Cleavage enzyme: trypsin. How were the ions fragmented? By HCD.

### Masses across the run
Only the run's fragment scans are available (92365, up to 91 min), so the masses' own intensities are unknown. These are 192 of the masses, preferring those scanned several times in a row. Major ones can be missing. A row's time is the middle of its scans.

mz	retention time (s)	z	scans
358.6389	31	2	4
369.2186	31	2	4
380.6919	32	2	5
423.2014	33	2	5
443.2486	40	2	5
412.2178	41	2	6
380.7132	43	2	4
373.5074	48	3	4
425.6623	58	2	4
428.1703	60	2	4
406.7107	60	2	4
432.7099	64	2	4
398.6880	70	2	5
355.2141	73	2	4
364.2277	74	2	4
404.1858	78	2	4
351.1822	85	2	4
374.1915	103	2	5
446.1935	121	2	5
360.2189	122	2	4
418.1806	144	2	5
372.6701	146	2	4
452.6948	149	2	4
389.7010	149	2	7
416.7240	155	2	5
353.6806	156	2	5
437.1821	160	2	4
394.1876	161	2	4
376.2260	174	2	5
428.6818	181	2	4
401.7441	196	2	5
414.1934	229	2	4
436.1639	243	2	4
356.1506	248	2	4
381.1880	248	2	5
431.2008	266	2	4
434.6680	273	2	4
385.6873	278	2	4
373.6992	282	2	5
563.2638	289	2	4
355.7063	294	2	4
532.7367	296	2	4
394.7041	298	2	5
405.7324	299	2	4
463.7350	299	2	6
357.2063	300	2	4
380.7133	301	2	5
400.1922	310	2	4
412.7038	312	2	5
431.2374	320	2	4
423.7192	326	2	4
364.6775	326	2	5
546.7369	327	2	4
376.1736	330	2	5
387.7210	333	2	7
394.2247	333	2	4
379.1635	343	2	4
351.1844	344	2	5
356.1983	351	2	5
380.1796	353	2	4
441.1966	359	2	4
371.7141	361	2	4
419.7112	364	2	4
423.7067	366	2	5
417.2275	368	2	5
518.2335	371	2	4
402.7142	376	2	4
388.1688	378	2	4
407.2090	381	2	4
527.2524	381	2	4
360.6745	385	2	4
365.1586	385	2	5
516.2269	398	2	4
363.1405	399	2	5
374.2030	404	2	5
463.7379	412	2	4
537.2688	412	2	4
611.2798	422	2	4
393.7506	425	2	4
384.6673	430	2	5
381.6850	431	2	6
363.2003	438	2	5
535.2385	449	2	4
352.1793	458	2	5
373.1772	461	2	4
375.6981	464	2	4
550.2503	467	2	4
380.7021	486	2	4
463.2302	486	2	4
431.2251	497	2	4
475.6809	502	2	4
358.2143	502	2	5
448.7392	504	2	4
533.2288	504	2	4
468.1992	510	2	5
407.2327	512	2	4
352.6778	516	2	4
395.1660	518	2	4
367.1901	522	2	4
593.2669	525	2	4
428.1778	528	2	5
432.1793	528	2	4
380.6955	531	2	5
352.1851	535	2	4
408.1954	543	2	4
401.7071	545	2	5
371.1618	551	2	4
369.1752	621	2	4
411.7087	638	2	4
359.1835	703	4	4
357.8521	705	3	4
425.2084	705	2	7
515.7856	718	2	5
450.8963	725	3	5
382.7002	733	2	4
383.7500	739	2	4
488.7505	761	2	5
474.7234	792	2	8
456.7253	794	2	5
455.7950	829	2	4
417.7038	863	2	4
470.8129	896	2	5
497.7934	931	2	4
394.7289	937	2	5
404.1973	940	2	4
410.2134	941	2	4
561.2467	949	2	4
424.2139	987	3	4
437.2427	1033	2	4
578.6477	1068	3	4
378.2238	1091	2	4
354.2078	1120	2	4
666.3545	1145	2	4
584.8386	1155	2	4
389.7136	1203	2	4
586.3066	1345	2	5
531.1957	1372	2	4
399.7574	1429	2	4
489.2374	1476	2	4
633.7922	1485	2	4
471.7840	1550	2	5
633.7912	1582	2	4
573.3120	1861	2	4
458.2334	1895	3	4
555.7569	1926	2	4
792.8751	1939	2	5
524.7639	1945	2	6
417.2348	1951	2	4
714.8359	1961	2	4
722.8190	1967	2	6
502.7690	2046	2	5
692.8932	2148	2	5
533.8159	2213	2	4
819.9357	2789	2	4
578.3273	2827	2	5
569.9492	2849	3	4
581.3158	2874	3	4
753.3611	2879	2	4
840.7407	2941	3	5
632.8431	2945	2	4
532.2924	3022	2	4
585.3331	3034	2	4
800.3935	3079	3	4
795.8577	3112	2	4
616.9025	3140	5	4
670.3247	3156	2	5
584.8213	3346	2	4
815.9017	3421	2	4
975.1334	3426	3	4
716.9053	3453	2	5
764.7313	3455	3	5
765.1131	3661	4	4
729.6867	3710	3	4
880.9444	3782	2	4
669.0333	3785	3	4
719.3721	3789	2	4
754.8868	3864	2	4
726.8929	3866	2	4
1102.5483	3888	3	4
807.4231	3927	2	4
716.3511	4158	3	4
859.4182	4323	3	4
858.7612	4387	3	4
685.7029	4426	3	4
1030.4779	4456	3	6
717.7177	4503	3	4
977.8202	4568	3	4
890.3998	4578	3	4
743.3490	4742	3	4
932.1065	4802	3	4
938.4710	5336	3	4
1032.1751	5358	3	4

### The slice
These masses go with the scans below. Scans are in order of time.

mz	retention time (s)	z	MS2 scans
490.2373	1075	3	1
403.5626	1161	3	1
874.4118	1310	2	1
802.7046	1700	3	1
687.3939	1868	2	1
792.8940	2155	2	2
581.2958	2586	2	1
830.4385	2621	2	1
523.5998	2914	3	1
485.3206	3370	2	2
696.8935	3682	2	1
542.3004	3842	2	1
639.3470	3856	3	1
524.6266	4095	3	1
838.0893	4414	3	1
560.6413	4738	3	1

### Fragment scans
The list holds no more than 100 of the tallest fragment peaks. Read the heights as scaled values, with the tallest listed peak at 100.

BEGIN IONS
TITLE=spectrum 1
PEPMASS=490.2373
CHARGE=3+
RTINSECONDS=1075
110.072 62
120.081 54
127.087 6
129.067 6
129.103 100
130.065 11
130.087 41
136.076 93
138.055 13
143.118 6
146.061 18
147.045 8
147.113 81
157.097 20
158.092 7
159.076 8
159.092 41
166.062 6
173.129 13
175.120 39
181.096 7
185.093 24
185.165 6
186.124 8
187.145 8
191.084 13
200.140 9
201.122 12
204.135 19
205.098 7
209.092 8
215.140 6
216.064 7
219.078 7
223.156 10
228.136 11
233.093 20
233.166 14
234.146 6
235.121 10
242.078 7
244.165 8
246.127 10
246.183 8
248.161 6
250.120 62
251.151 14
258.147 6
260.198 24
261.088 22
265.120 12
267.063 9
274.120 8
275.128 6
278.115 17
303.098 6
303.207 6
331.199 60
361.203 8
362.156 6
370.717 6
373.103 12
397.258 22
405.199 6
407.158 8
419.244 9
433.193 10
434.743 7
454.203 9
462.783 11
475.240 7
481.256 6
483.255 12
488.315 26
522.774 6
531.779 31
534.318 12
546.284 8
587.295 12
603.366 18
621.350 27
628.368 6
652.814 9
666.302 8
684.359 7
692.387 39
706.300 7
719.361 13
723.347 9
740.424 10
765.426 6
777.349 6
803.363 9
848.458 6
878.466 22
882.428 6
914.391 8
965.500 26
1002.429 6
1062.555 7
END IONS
Hits: {"NYEPSWASHHIK": 0.99}
What each peak is: y1 = 147.113, y2 = 260.198, y3 = 397.258, y4 = 534.318, y5 = 621.350, y6 = 692.387, y7 = 878.466, y8 = 965.500, y8^2 = 483.255, y9 = 1062.555, y9^2 = 531.779, b2 = 278.115, b3 = 407.158, y1-18 = 129.103, y1-17 = 130.087, y9-18^2 = 522.774, y10-18^2 = 587.295, b2-17 = 261.088, a2 = 250.120, int. PS-28 = 157.097, int. AS = 159.076, int. PS = 185.093, int. HI-28 = 223.156, int. SW-28 = 246.127, int. HI = 251.151, int. SW = 274.120, int. HH = 275.128, int. ASHH = 433.193, int. SHHI = 475.240, int. PSWASH = 666.302, imm H = 110.072, imm Y = 136.076, imm W = 159.092

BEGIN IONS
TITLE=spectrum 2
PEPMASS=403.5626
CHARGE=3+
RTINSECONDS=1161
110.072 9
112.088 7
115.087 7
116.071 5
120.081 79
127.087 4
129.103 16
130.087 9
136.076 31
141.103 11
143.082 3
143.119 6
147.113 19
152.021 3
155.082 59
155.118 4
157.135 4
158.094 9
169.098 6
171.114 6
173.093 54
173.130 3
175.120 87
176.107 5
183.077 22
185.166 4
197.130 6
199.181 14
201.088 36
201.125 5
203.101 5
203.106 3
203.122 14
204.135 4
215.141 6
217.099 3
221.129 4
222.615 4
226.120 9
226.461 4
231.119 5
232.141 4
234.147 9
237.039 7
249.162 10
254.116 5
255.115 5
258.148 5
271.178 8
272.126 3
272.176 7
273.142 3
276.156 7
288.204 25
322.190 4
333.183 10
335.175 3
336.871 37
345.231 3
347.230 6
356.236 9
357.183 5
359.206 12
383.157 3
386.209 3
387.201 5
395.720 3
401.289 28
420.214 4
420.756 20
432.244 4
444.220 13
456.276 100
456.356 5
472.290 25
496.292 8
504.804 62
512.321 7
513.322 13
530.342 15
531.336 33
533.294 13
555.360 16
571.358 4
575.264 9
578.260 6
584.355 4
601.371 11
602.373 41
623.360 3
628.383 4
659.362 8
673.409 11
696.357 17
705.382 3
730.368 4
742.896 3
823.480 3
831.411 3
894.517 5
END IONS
Hits: {"AEPAERPILGR": 0.99}
What each peak is: y1 = 175.120, y2 = 232.141, y5 = 555.360, y6^2 = 356.236, y7^2 = 420.756, y8^2 = 456.276, y9^2 = 504.804, y9^3 = 336.871, b2 = 201.088, y1-17 = 158.094, y7-17 = 823.480, y8-17 = 894.517, y9-17^2 = 496.292, b2-18 = 183.077, a2 = 173.093, imm R-17 = 112.088

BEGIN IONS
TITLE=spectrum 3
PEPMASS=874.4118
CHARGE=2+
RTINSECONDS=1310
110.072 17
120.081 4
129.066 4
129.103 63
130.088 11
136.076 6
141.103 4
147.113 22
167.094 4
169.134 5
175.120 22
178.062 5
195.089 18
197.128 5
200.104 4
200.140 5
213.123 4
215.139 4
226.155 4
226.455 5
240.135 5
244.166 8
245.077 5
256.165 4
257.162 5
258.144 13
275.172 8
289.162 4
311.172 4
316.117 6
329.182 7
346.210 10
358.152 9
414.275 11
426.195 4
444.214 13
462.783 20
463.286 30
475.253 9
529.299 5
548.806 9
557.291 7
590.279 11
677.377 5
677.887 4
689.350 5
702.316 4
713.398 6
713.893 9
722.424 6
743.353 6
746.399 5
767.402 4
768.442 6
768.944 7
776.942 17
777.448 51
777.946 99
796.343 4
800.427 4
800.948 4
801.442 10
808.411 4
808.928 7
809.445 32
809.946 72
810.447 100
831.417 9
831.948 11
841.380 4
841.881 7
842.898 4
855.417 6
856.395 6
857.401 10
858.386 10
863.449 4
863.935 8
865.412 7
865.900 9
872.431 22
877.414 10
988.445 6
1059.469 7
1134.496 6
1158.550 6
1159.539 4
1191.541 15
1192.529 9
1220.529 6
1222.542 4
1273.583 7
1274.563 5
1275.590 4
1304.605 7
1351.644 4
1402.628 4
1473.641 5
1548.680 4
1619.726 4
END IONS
Hits: {"KAEDLGEQGMVDEAQK": 0.99}
What each peak is: y1 = 147.113, y2 = 275.172, y3 = 346.210, y4 = 475.253, y5 = 590.279, y6 = 689.350, y8 = 877.414, y10 = 1134.496, y11 = 1191.541, y12 = 1304.605, y14 = 1548.680, y15 = 1619.726, b2 = 200.140, b3 = 329.182, b4 = 444.214, b5 = 557.291, b7 = 743.353, b10 = 1059.469, b11 = 1158.550, b12 = 1273.583, b13 = 1402.628, b14 = 1473.641, y1-18 = 129.103, y1-17 = 130.088, y2-18 = 257.162, y2-17 = 258.144, y9-17 = 988.445, b3-18 = 311.172, b4-18 = 426.195, a5 = 529.299, prec-18^2 = 865.412, prec-17^2 = 865.900, int. AED = 316.117

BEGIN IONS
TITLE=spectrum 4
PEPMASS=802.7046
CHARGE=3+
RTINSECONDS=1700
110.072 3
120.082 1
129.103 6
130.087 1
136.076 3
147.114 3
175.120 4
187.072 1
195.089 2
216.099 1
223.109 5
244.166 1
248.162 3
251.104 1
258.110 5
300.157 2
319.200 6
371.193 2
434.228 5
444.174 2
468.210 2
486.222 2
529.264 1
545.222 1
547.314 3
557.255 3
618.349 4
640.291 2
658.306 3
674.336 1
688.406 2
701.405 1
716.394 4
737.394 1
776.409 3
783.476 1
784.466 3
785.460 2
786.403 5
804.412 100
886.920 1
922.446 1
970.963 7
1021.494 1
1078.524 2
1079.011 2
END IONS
Hits: {"SYNTPATQTQEREPEPWSER": 0.90}
What each peak is: y1 = 175.120, y5 = 674.336, y14^2 = 886.920, y15^2 = 922.446, y16^2 = 970.963, y17^2 = 1021.494, y18^2 = 1078.524, b2 = 251.104, a2 = 223.109, imm Y = 136.076

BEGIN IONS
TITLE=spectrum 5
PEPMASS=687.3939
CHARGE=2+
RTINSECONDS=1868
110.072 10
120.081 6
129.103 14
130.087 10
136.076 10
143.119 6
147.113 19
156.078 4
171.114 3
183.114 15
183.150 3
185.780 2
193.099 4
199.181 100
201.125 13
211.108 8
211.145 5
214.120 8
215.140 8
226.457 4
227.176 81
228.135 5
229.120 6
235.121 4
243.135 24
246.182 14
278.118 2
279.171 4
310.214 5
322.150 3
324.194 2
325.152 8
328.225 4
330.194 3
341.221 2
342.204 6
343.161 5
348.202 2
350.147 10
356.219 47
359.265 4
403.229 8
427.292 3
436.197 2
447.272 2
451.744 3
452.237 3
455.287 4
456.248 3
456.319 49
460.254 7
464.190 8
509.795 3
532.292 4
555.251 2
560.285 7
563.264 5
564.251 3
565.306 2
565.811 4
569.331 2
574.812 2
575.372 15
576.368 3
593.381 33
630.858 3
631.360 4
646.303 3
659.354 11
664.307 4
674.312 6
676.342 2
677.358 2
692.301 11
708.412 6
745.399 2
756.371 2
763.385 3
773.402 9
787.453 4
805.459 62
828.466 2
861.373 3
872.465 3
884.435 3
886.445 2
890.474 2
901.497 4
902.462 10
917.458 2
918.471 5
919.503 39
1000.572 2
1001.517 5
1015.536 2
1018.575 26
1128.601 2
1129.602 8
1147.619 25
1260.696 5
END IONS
Hits: {"ILEVNPDHPIVK": 0.99}
What each peak is: y1 = 147.113, y2 = 246.182, y3 = 359.265, y4 = 456.319, y5 = 593.381, y6 = 708.412, y7 = 805.459, y7^2 = 403.229, y8 = 919.503, y8^2 = 460.254, y9 = 1018.575, y9^2 = 509.795, y10 = 1147.619, y11 = 1260.696, y11^2 = 630.858, b2 = 227.176, b3 = 356.219, b4 = 455.287, b5 = 569.331, b8 = 918.471, b9 = 1015.536, b10 = 1128.601, y1-18 = 129.103, y1-17 = 130.087, y7-18 = 787.453, y8-18 = 901.497, y8-17^2 = 451.744, y9-18 = 1000.572, y10-18 = 1129.602, y10-18^2 = 565.306, a2 = 199.181, a3 = 328.225, a4 = 427.292, a8 = 890.474, int. PI-28 = 183.150, int. EV-28 = 201.125, int. EV-18 = 211.108, int. PI = 211.145, int. VN = 214.120, int. LE-28 = 215.140, int. EV = 229.120, int. HP = 235.121, int. LE = 243.135, int. PIV = 310.214, int. LEV-18 = 324.194, int. EVN-18 = 325.152, int. LEV = 342.204, int. EVN = 343.161, int. HPI = 348.202, int. PDH = 350.147, int. HPIV = 447.272, int. LEVN = 456.248, int. NPDH = 464.190, int. PDHPI = 560.285, int. PDHPIV = 659.354, imm H = 110.072, y11^2 iso1 = 631.360

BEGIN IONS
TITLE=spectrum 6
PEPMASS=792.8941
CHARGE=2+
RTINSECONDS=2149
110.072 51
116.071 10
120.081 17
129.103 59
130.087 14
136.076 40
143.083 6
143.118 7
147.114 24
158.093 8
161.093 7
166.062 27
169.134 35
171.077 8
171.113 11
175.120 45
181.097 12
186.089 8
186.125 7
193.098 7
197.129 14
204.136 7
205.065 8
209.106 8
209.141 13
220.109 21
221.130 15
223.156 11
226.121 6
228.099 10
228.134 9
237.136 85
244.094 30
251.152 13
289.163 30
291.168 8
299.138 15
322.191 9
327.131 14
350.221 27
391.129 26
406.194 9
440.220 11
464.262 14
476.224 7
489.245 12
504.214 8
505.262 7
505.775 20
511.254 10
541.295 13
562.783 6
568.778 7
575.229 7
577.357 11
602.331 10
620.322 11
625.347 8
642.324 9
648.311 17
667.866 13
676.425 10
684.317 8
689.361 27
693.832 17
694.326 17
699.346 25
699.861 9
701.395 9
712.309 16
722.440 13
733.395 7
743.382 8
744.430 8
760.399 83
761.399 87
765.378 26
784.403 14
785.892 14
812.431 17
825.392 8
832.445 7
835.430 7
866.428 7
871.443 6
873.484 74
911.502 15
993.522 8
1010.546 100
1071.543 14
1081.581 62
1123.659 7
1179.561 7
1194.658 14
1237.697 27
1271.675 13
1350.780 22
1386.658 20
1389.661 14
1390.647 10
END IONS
Hits: {"ADGM[Oxidation]IAHLASLAENR": 0.99}
What each peak is: y1 = 175.120, y2 = 289.163, y4 = 489.245, y5 = 602.331, y6 = 689.361, y7 = 760.399, y8 = 873.484, y9 = 1010.546, y9^2 = 505.775, y10 = 1081.581, y10^2 = 541.295, y11 = 1194.658, y13^2 = 699.861, b3 = 244.094, b4 = 391.129, b5 = 504.214, b7 = 712.309, b8 = 825.392, y1-17 = 158.093, y9-17 = 993.522, y13-64^2 = 667.866, b4-64 = 327.131, b5-64 = 440.220, b6-64 = 511.254, b7-64 = 648.311, b8-64 = 761.399, a7 = 684.317, int. IAH = 322.191, imm H = 110.072

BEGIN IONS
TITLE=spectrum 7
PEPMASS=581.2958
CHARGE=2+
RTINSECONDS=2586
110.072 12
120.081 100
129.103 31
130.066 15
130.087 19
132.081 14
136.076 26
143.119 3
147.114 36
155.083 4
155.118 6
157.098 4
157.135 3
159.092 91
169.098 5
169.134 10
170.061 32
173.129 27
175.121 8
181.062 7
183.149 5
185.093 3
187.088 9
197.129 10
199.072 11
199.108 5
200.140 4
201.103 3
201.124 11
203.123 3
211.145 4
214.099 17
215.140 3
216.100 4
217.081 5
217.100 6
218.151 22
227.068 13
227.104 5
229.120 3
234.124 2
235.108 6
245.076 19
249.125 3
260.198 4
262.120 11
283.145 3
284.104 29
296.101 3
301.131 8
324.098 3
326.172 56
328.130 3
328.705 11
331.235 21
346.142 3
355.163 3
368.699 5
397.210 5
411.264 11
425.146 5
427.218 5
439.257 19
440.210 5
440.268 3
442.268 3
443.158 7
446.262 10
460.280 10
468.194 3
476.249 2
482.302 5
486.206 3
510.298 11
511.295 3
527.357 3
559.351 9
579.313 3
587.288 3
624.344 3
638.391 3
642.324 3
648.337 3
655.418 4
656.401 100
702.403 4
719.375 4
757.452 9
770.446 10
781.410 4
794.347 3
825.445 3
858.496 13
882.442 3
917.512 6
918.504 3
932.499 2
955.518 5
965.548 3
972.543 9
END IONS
Hits: {"EDFNPVEIAK": 0.99}
What each peak is: y1 = 147.114, y2 = 218.151, y3 = 331.235, y4 = 460.280, y5 = 559.351, y6 = 656.401, y6^2 = 328.705, y7 = 770.446, y8 = 917.512, b2 = 245.076, y1-18 = 129.103, y1-17 = 130.087, y2-18 = 200.140, y2-17 = 201.124, y4-18 = 442.268, y6-18 = 638.391, b2-18 = 227.068, a2 = 217.081, int. PVE = 326.172, int. PVEI = 439.257, int. PVEIA = 510.298, imm F = 120.081

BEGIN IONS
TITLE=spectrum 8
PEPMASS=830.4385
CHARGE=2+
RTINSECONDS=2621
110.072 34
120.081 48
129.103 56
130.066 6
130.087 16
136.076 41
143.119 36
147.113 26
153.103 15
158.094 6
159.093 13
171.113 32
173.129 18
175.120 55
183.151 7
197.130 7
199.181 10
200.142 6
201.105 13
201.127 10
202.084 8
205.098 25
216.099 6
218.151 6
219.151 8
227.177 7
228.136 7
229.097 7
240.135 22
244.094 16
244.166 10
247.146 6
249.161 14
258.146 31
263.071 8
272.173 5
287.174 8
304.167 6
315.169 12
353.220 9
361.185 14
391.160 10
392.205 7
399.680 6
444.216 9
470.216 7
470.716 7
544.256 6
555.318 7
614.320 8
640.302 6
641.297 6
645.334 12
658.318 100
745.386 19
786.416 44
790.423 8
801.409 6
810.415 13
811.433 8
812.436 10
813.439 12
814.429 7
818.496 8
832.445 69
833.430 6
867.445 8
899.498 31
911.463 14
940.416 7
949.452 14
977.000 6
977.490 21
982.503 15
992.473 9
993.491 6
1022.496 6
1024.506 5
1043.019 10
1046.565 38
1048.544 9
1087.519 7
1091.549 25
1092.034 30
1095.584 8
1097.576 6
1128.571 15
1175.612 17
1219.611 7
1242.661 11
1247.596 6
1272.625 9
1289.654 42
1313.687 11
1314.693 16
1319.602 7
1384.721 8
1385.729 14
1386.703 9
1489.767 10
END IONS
Hits: {"AVSINEFLKPAEGER": 0.99}
What each peak is: y1 = 175.120, y2 = 304.167, y3 = 361.185, y6 = 658.318, y7 = 786.416, y8 = 899.498, y9 = 1046.565, y10 = 1175.612, y11 = 1289.654, y11^2 = 645.334, y13 = 1489.767, y13^2 = 745.386, b2 = 171.113, b3 = 258.146, b6 = 614.320, y1-17 = 158.094, y6-18 = 640.302, y6-17 = 641.297, y11-17 = 1272.625, y12-18 = 1384.721, y12-17 = 1385.729, b2-18 = 153.103, b3-18 = 240.135, b4-18 = 353.220, a2 = 143.119, int. IN-28 = 200.142, int. NE-28 = 216.099, int. IN = 228.136, int. NE = 244.094, int. SIN = 315.169, int. NEF = 391.160, imm F = 120.081

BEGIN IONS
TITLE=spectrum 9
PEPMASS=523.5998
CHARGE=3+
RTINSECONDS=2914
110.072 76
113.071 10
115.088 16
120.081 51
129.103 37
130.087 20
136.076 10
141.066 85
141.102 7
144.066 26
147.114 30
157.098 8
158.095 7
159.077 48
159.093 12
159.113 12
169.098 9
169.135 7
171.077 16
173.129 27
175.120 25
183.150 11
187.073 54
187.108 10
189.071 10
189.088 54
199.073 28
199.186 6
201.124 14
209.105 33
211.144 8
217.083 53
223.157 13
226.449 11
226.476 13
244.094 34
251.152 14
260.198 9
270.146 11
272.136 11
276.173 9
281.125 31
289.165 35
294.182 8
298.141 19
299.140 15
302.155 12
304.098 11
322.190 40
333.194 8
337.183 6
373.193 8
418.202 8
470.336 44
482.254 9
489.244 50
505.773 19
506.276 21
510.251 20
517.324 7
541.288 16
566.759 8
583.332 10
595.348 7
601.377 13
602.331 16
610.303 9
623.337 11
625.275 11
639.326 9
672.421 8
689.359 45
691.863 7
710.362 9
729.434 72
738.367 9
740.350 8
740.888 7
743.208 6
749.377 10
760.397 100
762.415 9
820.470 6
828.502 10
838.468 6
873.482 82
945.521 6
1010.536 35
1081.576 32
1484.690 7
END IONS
Against scan 6, this peptide measures about 16.00 Da lighter. Shared peaks include scan 6's y5, y6, y7, y8, y9, y9^2, y10 and y10^2. Moved by the same mass, divided by the ion's charge: scan 6's y13^2 to 691.863.
Hits: {"ADGMIAHLASLAENR": 0.99}
What each peak is: y1 = 175.120, y2 = 289.165, y3 = 418.202, y4 = 489.244, y5 = 602.331, y6 = 689.359, y7 = 760.397, y8 = 873.482, y9 = 1010.536, y9^2 = 505.773, y10 = 1081.576, y10^2 = 541.288, y13^2 = 691.863, y14^2 = 749.377, b2 = 187.073, b3 = 244.094, y1-17 = 158.095, y2-17 = 272.136, a2 = 159.077, int. GMI = 302.155, int. DGM = 304.098, int. IAH = 322.190, int. GMIA = 373.193, imm H = 110.072, y9^2 iso1 = 506.276

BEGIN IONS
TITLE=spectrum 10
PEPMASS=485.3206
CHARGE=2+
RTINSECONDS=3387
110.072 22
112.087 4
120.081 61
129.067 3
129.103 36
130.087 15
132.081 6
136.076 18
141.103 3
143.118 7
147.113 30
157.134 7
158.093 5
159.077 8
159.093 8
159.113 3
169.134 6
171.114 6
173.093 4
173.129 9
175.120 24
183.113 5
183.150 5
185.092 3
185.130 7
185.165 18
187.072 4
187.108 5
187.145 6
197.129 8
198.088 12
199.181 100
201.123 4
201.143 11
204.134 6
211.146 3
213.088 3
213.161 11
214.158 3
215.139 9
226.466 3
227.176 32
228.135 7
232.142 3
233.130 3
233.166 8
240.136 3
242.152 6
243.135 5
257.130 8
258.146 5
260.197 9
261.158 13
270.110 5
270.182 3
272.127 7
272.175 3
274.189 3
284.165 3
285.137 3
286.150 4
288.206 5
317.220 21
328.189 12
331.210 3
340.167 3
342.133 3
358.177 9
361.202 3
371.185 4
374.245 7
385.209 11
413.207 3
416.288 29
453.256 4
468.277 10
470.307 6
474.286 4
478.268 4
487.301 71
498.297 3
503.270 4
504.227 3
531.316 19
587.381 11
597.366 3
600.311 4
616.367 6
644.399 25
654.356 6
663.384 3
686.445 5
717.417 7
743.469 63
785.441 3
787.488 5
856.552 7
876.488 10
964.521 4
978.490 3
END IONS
Hits: {"LIVLDVGLK": 0.90, "LLVLDVGLK": 0.10}
I/L variants: identical fragment masses.
What each peak is, assuming the first: y1 = 147.113, y2 = 260.197, y3 = 317.220, y4 = 416.288, y5 = 531.316, y6 = 644.399, y7 = 743.469, y8 = 856.552, b2 = 227.176, y1-18 = 129.103, y1-17 = 130.087, a2 = 199.181, int. VGL = 270.182, int. DVG = 272.127, int. VLD = 328.189, int. LDVG = 385.209

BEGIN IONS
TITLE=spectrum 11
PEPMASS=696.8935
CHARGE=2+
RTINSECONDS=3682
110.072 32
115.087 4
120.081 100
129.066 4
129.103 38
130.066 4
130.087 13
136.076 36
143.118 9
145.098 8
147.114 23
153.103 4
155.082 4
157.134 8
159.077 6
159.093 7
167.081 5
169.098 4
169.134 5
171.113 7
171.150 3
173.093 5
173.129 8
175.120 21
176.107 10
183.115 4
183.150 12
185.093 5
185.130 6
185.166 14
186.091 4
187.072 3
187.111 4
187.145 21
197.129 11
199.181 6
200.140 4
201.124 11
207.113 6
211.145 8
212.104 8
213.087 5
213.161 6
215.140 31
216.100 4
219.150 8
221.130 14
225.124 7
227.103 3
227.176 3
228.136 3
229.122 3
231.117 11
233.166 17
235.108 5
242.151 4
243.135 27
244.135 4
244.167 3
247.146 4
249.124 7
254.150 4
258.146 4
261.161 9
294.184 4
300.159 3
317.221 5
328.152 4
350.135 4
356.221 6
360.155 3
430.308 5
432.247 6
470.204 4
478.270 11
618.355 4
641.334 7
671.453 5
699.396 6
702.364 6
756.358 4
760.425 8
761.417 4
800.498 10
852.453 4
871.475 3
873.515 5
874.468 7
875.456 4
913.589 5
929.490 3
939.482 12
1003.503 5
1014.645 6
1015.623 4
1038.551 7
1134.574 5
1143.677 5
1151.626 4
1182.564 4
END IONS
Hits: {"FTETIELQIGLK selected as M+1": 0.90}
What each peak is: y1 = 147.114, y3 = 317.221, y4 = 430.308, y6 = 671.453, y7 = 800.498, y8 = 913.589, y10 = 1143.677, b2 = 249.124, y1-18 = 129.103, y1-17 = 130.087, b2-18 = 231.117, b3-18 = 360.155, a2 = 221.130, int. IEL = 356.221, imm F = 120.081

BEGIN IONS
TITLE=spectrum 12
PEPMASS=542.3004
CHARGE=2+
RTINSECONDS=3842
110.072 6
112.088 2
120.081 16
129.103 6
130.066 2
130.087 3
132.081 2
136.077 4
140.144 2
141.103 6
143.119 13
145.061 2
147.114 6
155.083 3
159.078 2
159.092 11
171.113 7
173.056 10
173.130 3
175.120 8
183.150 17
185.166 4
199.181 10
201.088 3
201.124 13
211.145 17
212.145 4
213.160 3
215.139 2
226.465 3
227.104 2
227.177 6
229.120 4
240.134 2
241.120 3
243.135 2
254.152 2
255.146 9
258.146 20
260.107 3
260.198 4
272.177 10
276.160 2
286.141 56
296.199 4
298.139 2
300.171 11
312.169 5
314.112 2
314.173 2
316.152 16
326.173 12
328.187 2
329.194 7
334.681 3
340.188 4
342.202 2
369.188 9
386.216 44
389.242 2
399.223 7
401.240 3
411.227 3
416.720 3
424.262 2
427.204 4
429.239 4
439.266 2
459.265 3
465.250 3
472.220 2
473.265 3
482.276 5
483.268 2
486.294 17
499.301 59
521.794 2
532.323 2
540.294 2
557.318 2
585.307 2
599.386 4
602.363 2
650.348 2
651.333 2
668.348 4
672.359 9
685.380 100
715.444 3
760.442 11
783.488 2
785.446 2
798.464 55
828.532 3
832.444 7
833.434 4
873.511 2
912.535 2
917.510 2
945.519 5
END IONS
Hits: {"DGLLWLGGPR": 0.99}
What each peak is: y1 = 175.120, y3 = 329.194, y4 = 386.216, y5 = 499.301, y6 = 685.380, y7 = 798.464, b2 = 173.056, b3 = 286.141, b4 = 399.223, b5 = 585.307, y2-17 = 255.146, y3-17 = 312.169, y4-17 = 369.188, y5-17 = 482.276, y6-17 = 668.348, y6-17^2 = 334.681, a2 = 145.061, a3 = 258.146, int. GL-28 = 143.119, int. GP = 155.083, int. GL = 171.113, int. LL-28 = 199.181, int. LL = 227.177, int. LW-28 = 272.177, int. LW = 300.171, imm R-17 = 112.088, imm W = 159.092

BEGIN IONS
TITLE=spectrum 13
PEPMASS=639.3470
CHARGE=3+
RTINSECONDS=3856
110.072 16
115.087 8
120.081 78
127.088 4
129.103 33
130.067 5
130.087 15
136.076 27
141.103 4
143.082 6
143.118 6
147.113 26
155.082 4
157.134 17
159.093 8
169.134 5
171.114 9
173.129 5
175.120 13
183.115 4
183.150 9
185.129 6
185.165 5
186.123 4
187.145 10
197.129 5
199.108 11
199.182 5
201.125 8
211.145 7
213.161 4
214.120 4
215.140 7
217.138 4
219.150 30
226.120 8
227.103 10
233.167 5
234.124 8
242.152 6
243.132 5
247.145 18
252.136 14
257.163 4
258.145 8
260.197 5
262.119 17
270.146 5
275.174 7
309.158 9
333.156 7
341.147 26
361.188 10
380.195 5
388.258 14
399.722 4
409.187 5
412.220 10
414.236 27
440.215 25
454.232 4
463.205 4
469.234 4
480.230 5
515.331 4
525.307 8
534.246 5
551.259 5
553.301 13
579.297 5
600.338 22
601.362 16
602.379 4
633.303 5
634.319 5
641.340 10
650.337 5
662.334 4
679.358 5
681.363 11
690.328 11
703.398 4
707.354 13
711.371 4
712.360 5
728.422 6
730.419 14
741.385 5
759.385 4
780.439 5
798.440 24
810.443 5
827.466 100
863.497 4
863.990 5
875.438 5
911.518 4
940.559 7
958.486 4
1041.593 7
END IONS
Hits: {"VFNFAAGPATLPENVLQK": 0.99}
What each peak is: y1 = 147.113, y2 = 275.174, y3 = 388.258, y5 = 601.362, y6 = 730.419, y7 = 827.466, y7^2 = 414.236, y8 = 940.559, y9 = 1041.593, b2 = 247.145, b3 = 361.188, b5 = 579.297, b6 = 650.337, b7 = 707.354, b9 = 875.438, y1-18 = 129.103, y1-17 = 130.087, y2-18 = 257.163, y2-17 = 258.145, y7-17 = 810.443, b6-17 = 633.303, b7-17 = 690.328, b10-18 = 958.486, a2 = 219.150, a7 = 679.358, int. AA-28 = 115.087, int. GP-28 = 127.088, int. AA = 143.082, int. GP = 155.082, int. LP-28 = 183.150, int. VL-28 = 185.165, int. NV-28 = 186.123, int. TL-28 = 187.145, int. TL-18 = 197.129, int. PE-28 = 199.108, int. LP = 211.145, int. VL = 213.161, int. NV = 214.120, int. TL = 215.140, int. AGP = 226.120, int. PE = 227.103, int. FN-28 = 234.124, int. LQ = 242.152, int. PAT-18 = 252.136, int. FN = 262.119, int. PAT = 270.146, int. NFA = 333.156, int. PEN = 341.147, int. FNF = 409.187, int. PENV = 440.215, int. LPEN = 454.232, int. PENVL = 553.301, int. PENVLQ = 681.363, imm F = 120.081

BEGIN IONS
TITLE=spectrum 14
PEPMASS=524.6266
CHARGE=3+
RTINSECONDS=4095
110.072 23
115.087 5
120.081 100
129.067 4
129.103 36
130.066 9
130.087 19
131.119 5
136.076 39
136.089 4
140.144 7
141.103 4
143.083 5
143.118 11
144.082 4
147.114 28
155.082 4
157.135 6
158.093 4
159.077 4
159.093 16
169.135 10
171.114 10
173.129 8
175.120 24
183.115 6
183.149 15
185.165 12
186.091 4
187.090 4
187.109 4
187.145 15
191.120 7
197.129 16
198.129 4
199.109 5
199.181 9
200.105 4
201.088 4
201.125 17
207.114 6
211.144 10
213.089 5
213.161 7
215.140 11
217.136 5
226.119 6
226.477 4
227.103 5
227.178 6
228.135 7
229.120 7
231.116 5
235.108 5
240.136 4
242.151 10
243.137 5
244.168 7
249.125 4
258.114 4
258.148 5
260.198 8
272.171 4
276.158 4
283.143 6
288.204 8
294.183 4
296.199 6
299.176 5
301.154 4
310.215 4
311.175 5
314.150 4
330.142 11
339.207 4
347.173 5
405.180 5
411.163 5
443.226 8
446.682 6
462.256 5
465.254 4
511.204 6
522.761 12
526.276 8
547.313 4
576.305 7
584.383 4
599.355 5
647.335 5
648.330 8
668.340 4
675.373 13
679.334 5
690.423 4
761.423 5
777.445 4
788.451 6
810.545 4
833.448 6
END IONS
Hits: {"SNQLIEVLVNSVEK": 0.90}
What each peak is: y1 = 147.114, y2 = 276.158, y4 = 462.256, y5 = 576.305, y6 = 675.373, y7 = 788.451, b3 = 330.142, b4 = 443.226, y1-18 = 129.103, y1-17 = 130.087, y2-18 = 258.148, y2-17^2 = 130.066

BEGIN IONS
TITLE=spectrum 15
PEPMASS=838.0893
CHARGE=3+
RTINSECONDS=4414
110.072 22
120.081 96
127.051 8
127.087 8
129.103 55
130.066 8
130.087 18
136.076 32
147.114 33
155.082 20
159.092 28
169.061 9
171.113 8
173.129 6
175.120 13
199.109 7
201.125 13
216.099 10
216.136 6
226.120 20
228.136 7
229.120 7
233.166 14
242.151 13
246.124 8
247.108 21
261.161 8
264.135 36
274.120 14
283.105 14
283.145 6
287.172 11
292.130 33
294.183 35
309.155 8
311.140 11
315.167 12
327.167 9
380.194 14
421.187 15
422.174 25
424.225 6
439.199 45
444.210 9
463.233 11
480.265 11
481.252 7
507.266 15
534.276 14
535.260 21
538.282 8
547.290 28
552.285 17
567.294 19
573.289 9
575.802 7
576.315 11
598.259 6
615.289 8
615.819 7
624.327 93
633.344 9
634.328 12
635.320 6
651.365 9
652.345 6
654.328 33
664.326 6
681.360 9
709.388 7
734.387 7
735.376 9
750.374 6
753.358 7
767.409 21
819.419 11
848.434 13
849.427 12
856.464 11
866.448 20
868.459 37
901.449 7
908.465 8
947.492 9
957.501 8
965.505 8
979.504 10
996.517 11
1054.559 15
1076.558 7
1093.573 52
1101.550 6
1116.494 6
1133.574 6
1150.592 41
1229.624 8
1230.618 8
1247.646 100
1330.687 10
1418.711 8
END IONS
Hits: {"QYFIVTGGVEGNPGPQTLSSWFK": 0.99}
What each peak is: y1 = 147.114, y2 = 294.183, y3 = 480.265, y4 = 567.294, y5 = 654.328, y6 = 767.409, y7 = 868.459, y8 = 996.517, y9 = 1093.573, y9^2 = 547.290, y10 = 1150.592, y10^2 = 575.802, y11 = 1247.646, y11^2 = 624.327, y13 = 1418.711, b2 = 292.130, b3 = 439.199, b4 = 552.285, b8 = 866.448, b9 = 965.505, y1-18 = 129.103, y1-17 = 130.087, y3-17 = 463.233, y9-18^2 = 538.282, y11-17 = 1230.618, y11-17^2 = 615.819, b2-18 = 274.120, b3-18 = 421.187, b3-17 = 422.174, b4-18 = 534.276, b4-17 = 535.260, b5-18 = 633.344, b5-17 = 634.328, b6-18 = 734.387, b6-17 = 735.376, b8-18 = 848.434, b11-18 = 1133.574, a2 = 264.135, int. PG-28 = 127.087, int. PG = 155.082, int. VT-28 = 173.129, int. VT = 201.125, int. TGG = 216.099, int. PQ = 226.120, int. VE = 229.120, int. FI-28 = 233.166, int. FI = 261.161, int. YF-28 = 283.145, int. PQT-18 = 309.155, int. YF = 311.140, int. VTGG = 315.167, int. PQT = 327.167, int. PGPQ = 380.194, int. YFI = 424.225, imm F = 120.081, imm Y = 136.076, imm W = 159.092

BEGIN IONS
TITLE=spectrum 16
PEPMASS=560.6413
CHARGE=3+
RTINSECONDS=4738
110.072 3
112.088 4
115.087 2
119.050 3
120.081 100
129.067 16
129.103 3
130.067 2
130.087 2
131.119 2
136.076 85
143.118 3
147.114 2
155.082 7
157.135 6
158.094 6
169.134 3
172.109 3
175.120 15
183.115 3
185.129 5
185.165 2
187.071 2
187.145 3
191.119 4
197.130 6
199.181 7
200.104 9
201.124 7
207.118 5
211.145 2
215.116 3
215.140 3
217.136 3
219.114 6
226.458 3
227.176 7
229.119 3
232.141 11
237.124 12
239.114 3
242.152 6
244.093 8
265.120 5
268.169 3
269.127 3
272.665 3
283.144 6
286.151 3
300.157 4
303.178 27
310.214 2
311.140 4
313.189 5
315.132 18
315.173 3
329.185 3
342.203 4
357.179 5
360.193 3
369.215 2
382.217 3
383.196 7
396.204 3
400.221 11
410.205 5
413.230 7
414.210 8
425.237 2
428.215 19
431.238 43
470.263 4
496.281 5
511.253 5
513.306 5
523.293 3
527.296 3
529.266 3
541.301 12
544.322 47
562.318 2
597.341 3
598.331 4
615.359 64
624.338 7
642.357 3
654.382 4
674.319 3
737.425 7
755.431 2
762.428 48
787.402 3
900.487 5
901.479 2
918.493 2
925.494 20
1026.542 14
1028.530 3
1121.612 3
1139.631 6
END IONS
Hits: {"AGADIILTYFALQAGR": 0.99}
What each peak is: y1 = 175.120, y2 = 232.141, y3 = 303.178, y4 = 431.238, y5 = 544.322, y5^2 = 272.665, y6 = 615.359, y7 = 762.428, y8 = 925.494, y9 = 1026.542, y10 = 1139.631, b2 = 129.067, b3 = 200.104, b4 = 315.132, b5 = 428.215, b6 = 541.301, b7 = 654.382, b8 = 755.431, b9 = 918.493, y1-17 = 158.094, y2-17 = 215.116, y3-17 = 286.151, y4-17 = 414.210, y5-17 = 527.296, y6-17 = 598.331, y10-18 = 1121.612, b5-18 = 410.205, b6-18 = 523.293, b8-18 = 737.425, b9-18 = 900.487, a3 = 172.109, a5 = 400.221, a6 = 513.306, int. AL-28 = 157.135, int. AL = 185.129, int. AD = 187.071, int. LT-28 = 187.145, int. FA-28 = 191.119, int. LT-18 = 197.130, int. II-28 = 199.181, int. DI-28 = 201.124, int. LT = 215.140, int. FA = 219.114, int. II = 227.176, int. DI = 229.119, int. TY-28 = 237.124, int. LQ = 242.152, int. GAD = 244.093, int. TY = 265.120, int. YF-28 = 283.144, int. ADI = 300.157, int. YF = 311.140, int. ALQ = 313.189, int. DII = 342.203, int. GADI = 357.179, imm R-17 = 112.088, imm F = 120.081, imm Y = 136.076

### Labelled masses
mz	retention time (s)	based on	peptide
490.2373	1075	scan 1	NYEPSWASHHIK
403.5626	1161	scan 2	AEPAERPILGR
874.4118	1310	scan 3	KAEDLGEQGMVDEAQK
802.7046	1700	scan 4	SYNTPATQTQEREPEPWSER
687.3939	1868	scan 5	ILEVNPDHPIVK
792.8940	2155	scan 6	ADGM[Oxidation]IAHLASLAENR
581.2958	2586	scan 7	EDFNPVEIAK
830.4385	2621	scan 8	AVSINEFLKPAEGER
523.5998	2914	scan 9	ADGMIAHLASLAENR
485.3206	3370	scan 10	LIVLDVGLK
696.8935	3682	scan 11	FTETIELQIGLK selected as M+1
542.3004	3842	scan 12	DGLLWLGGPR
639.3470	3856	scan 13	VFNFAAGPATLPENVLQK
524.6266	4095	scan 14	SNQLIEVLVNSVEK
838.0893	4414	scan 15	QYFIVTGGVEGNPGPQTLSSWFK
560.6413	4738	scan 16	AGADIILTYFALQAGR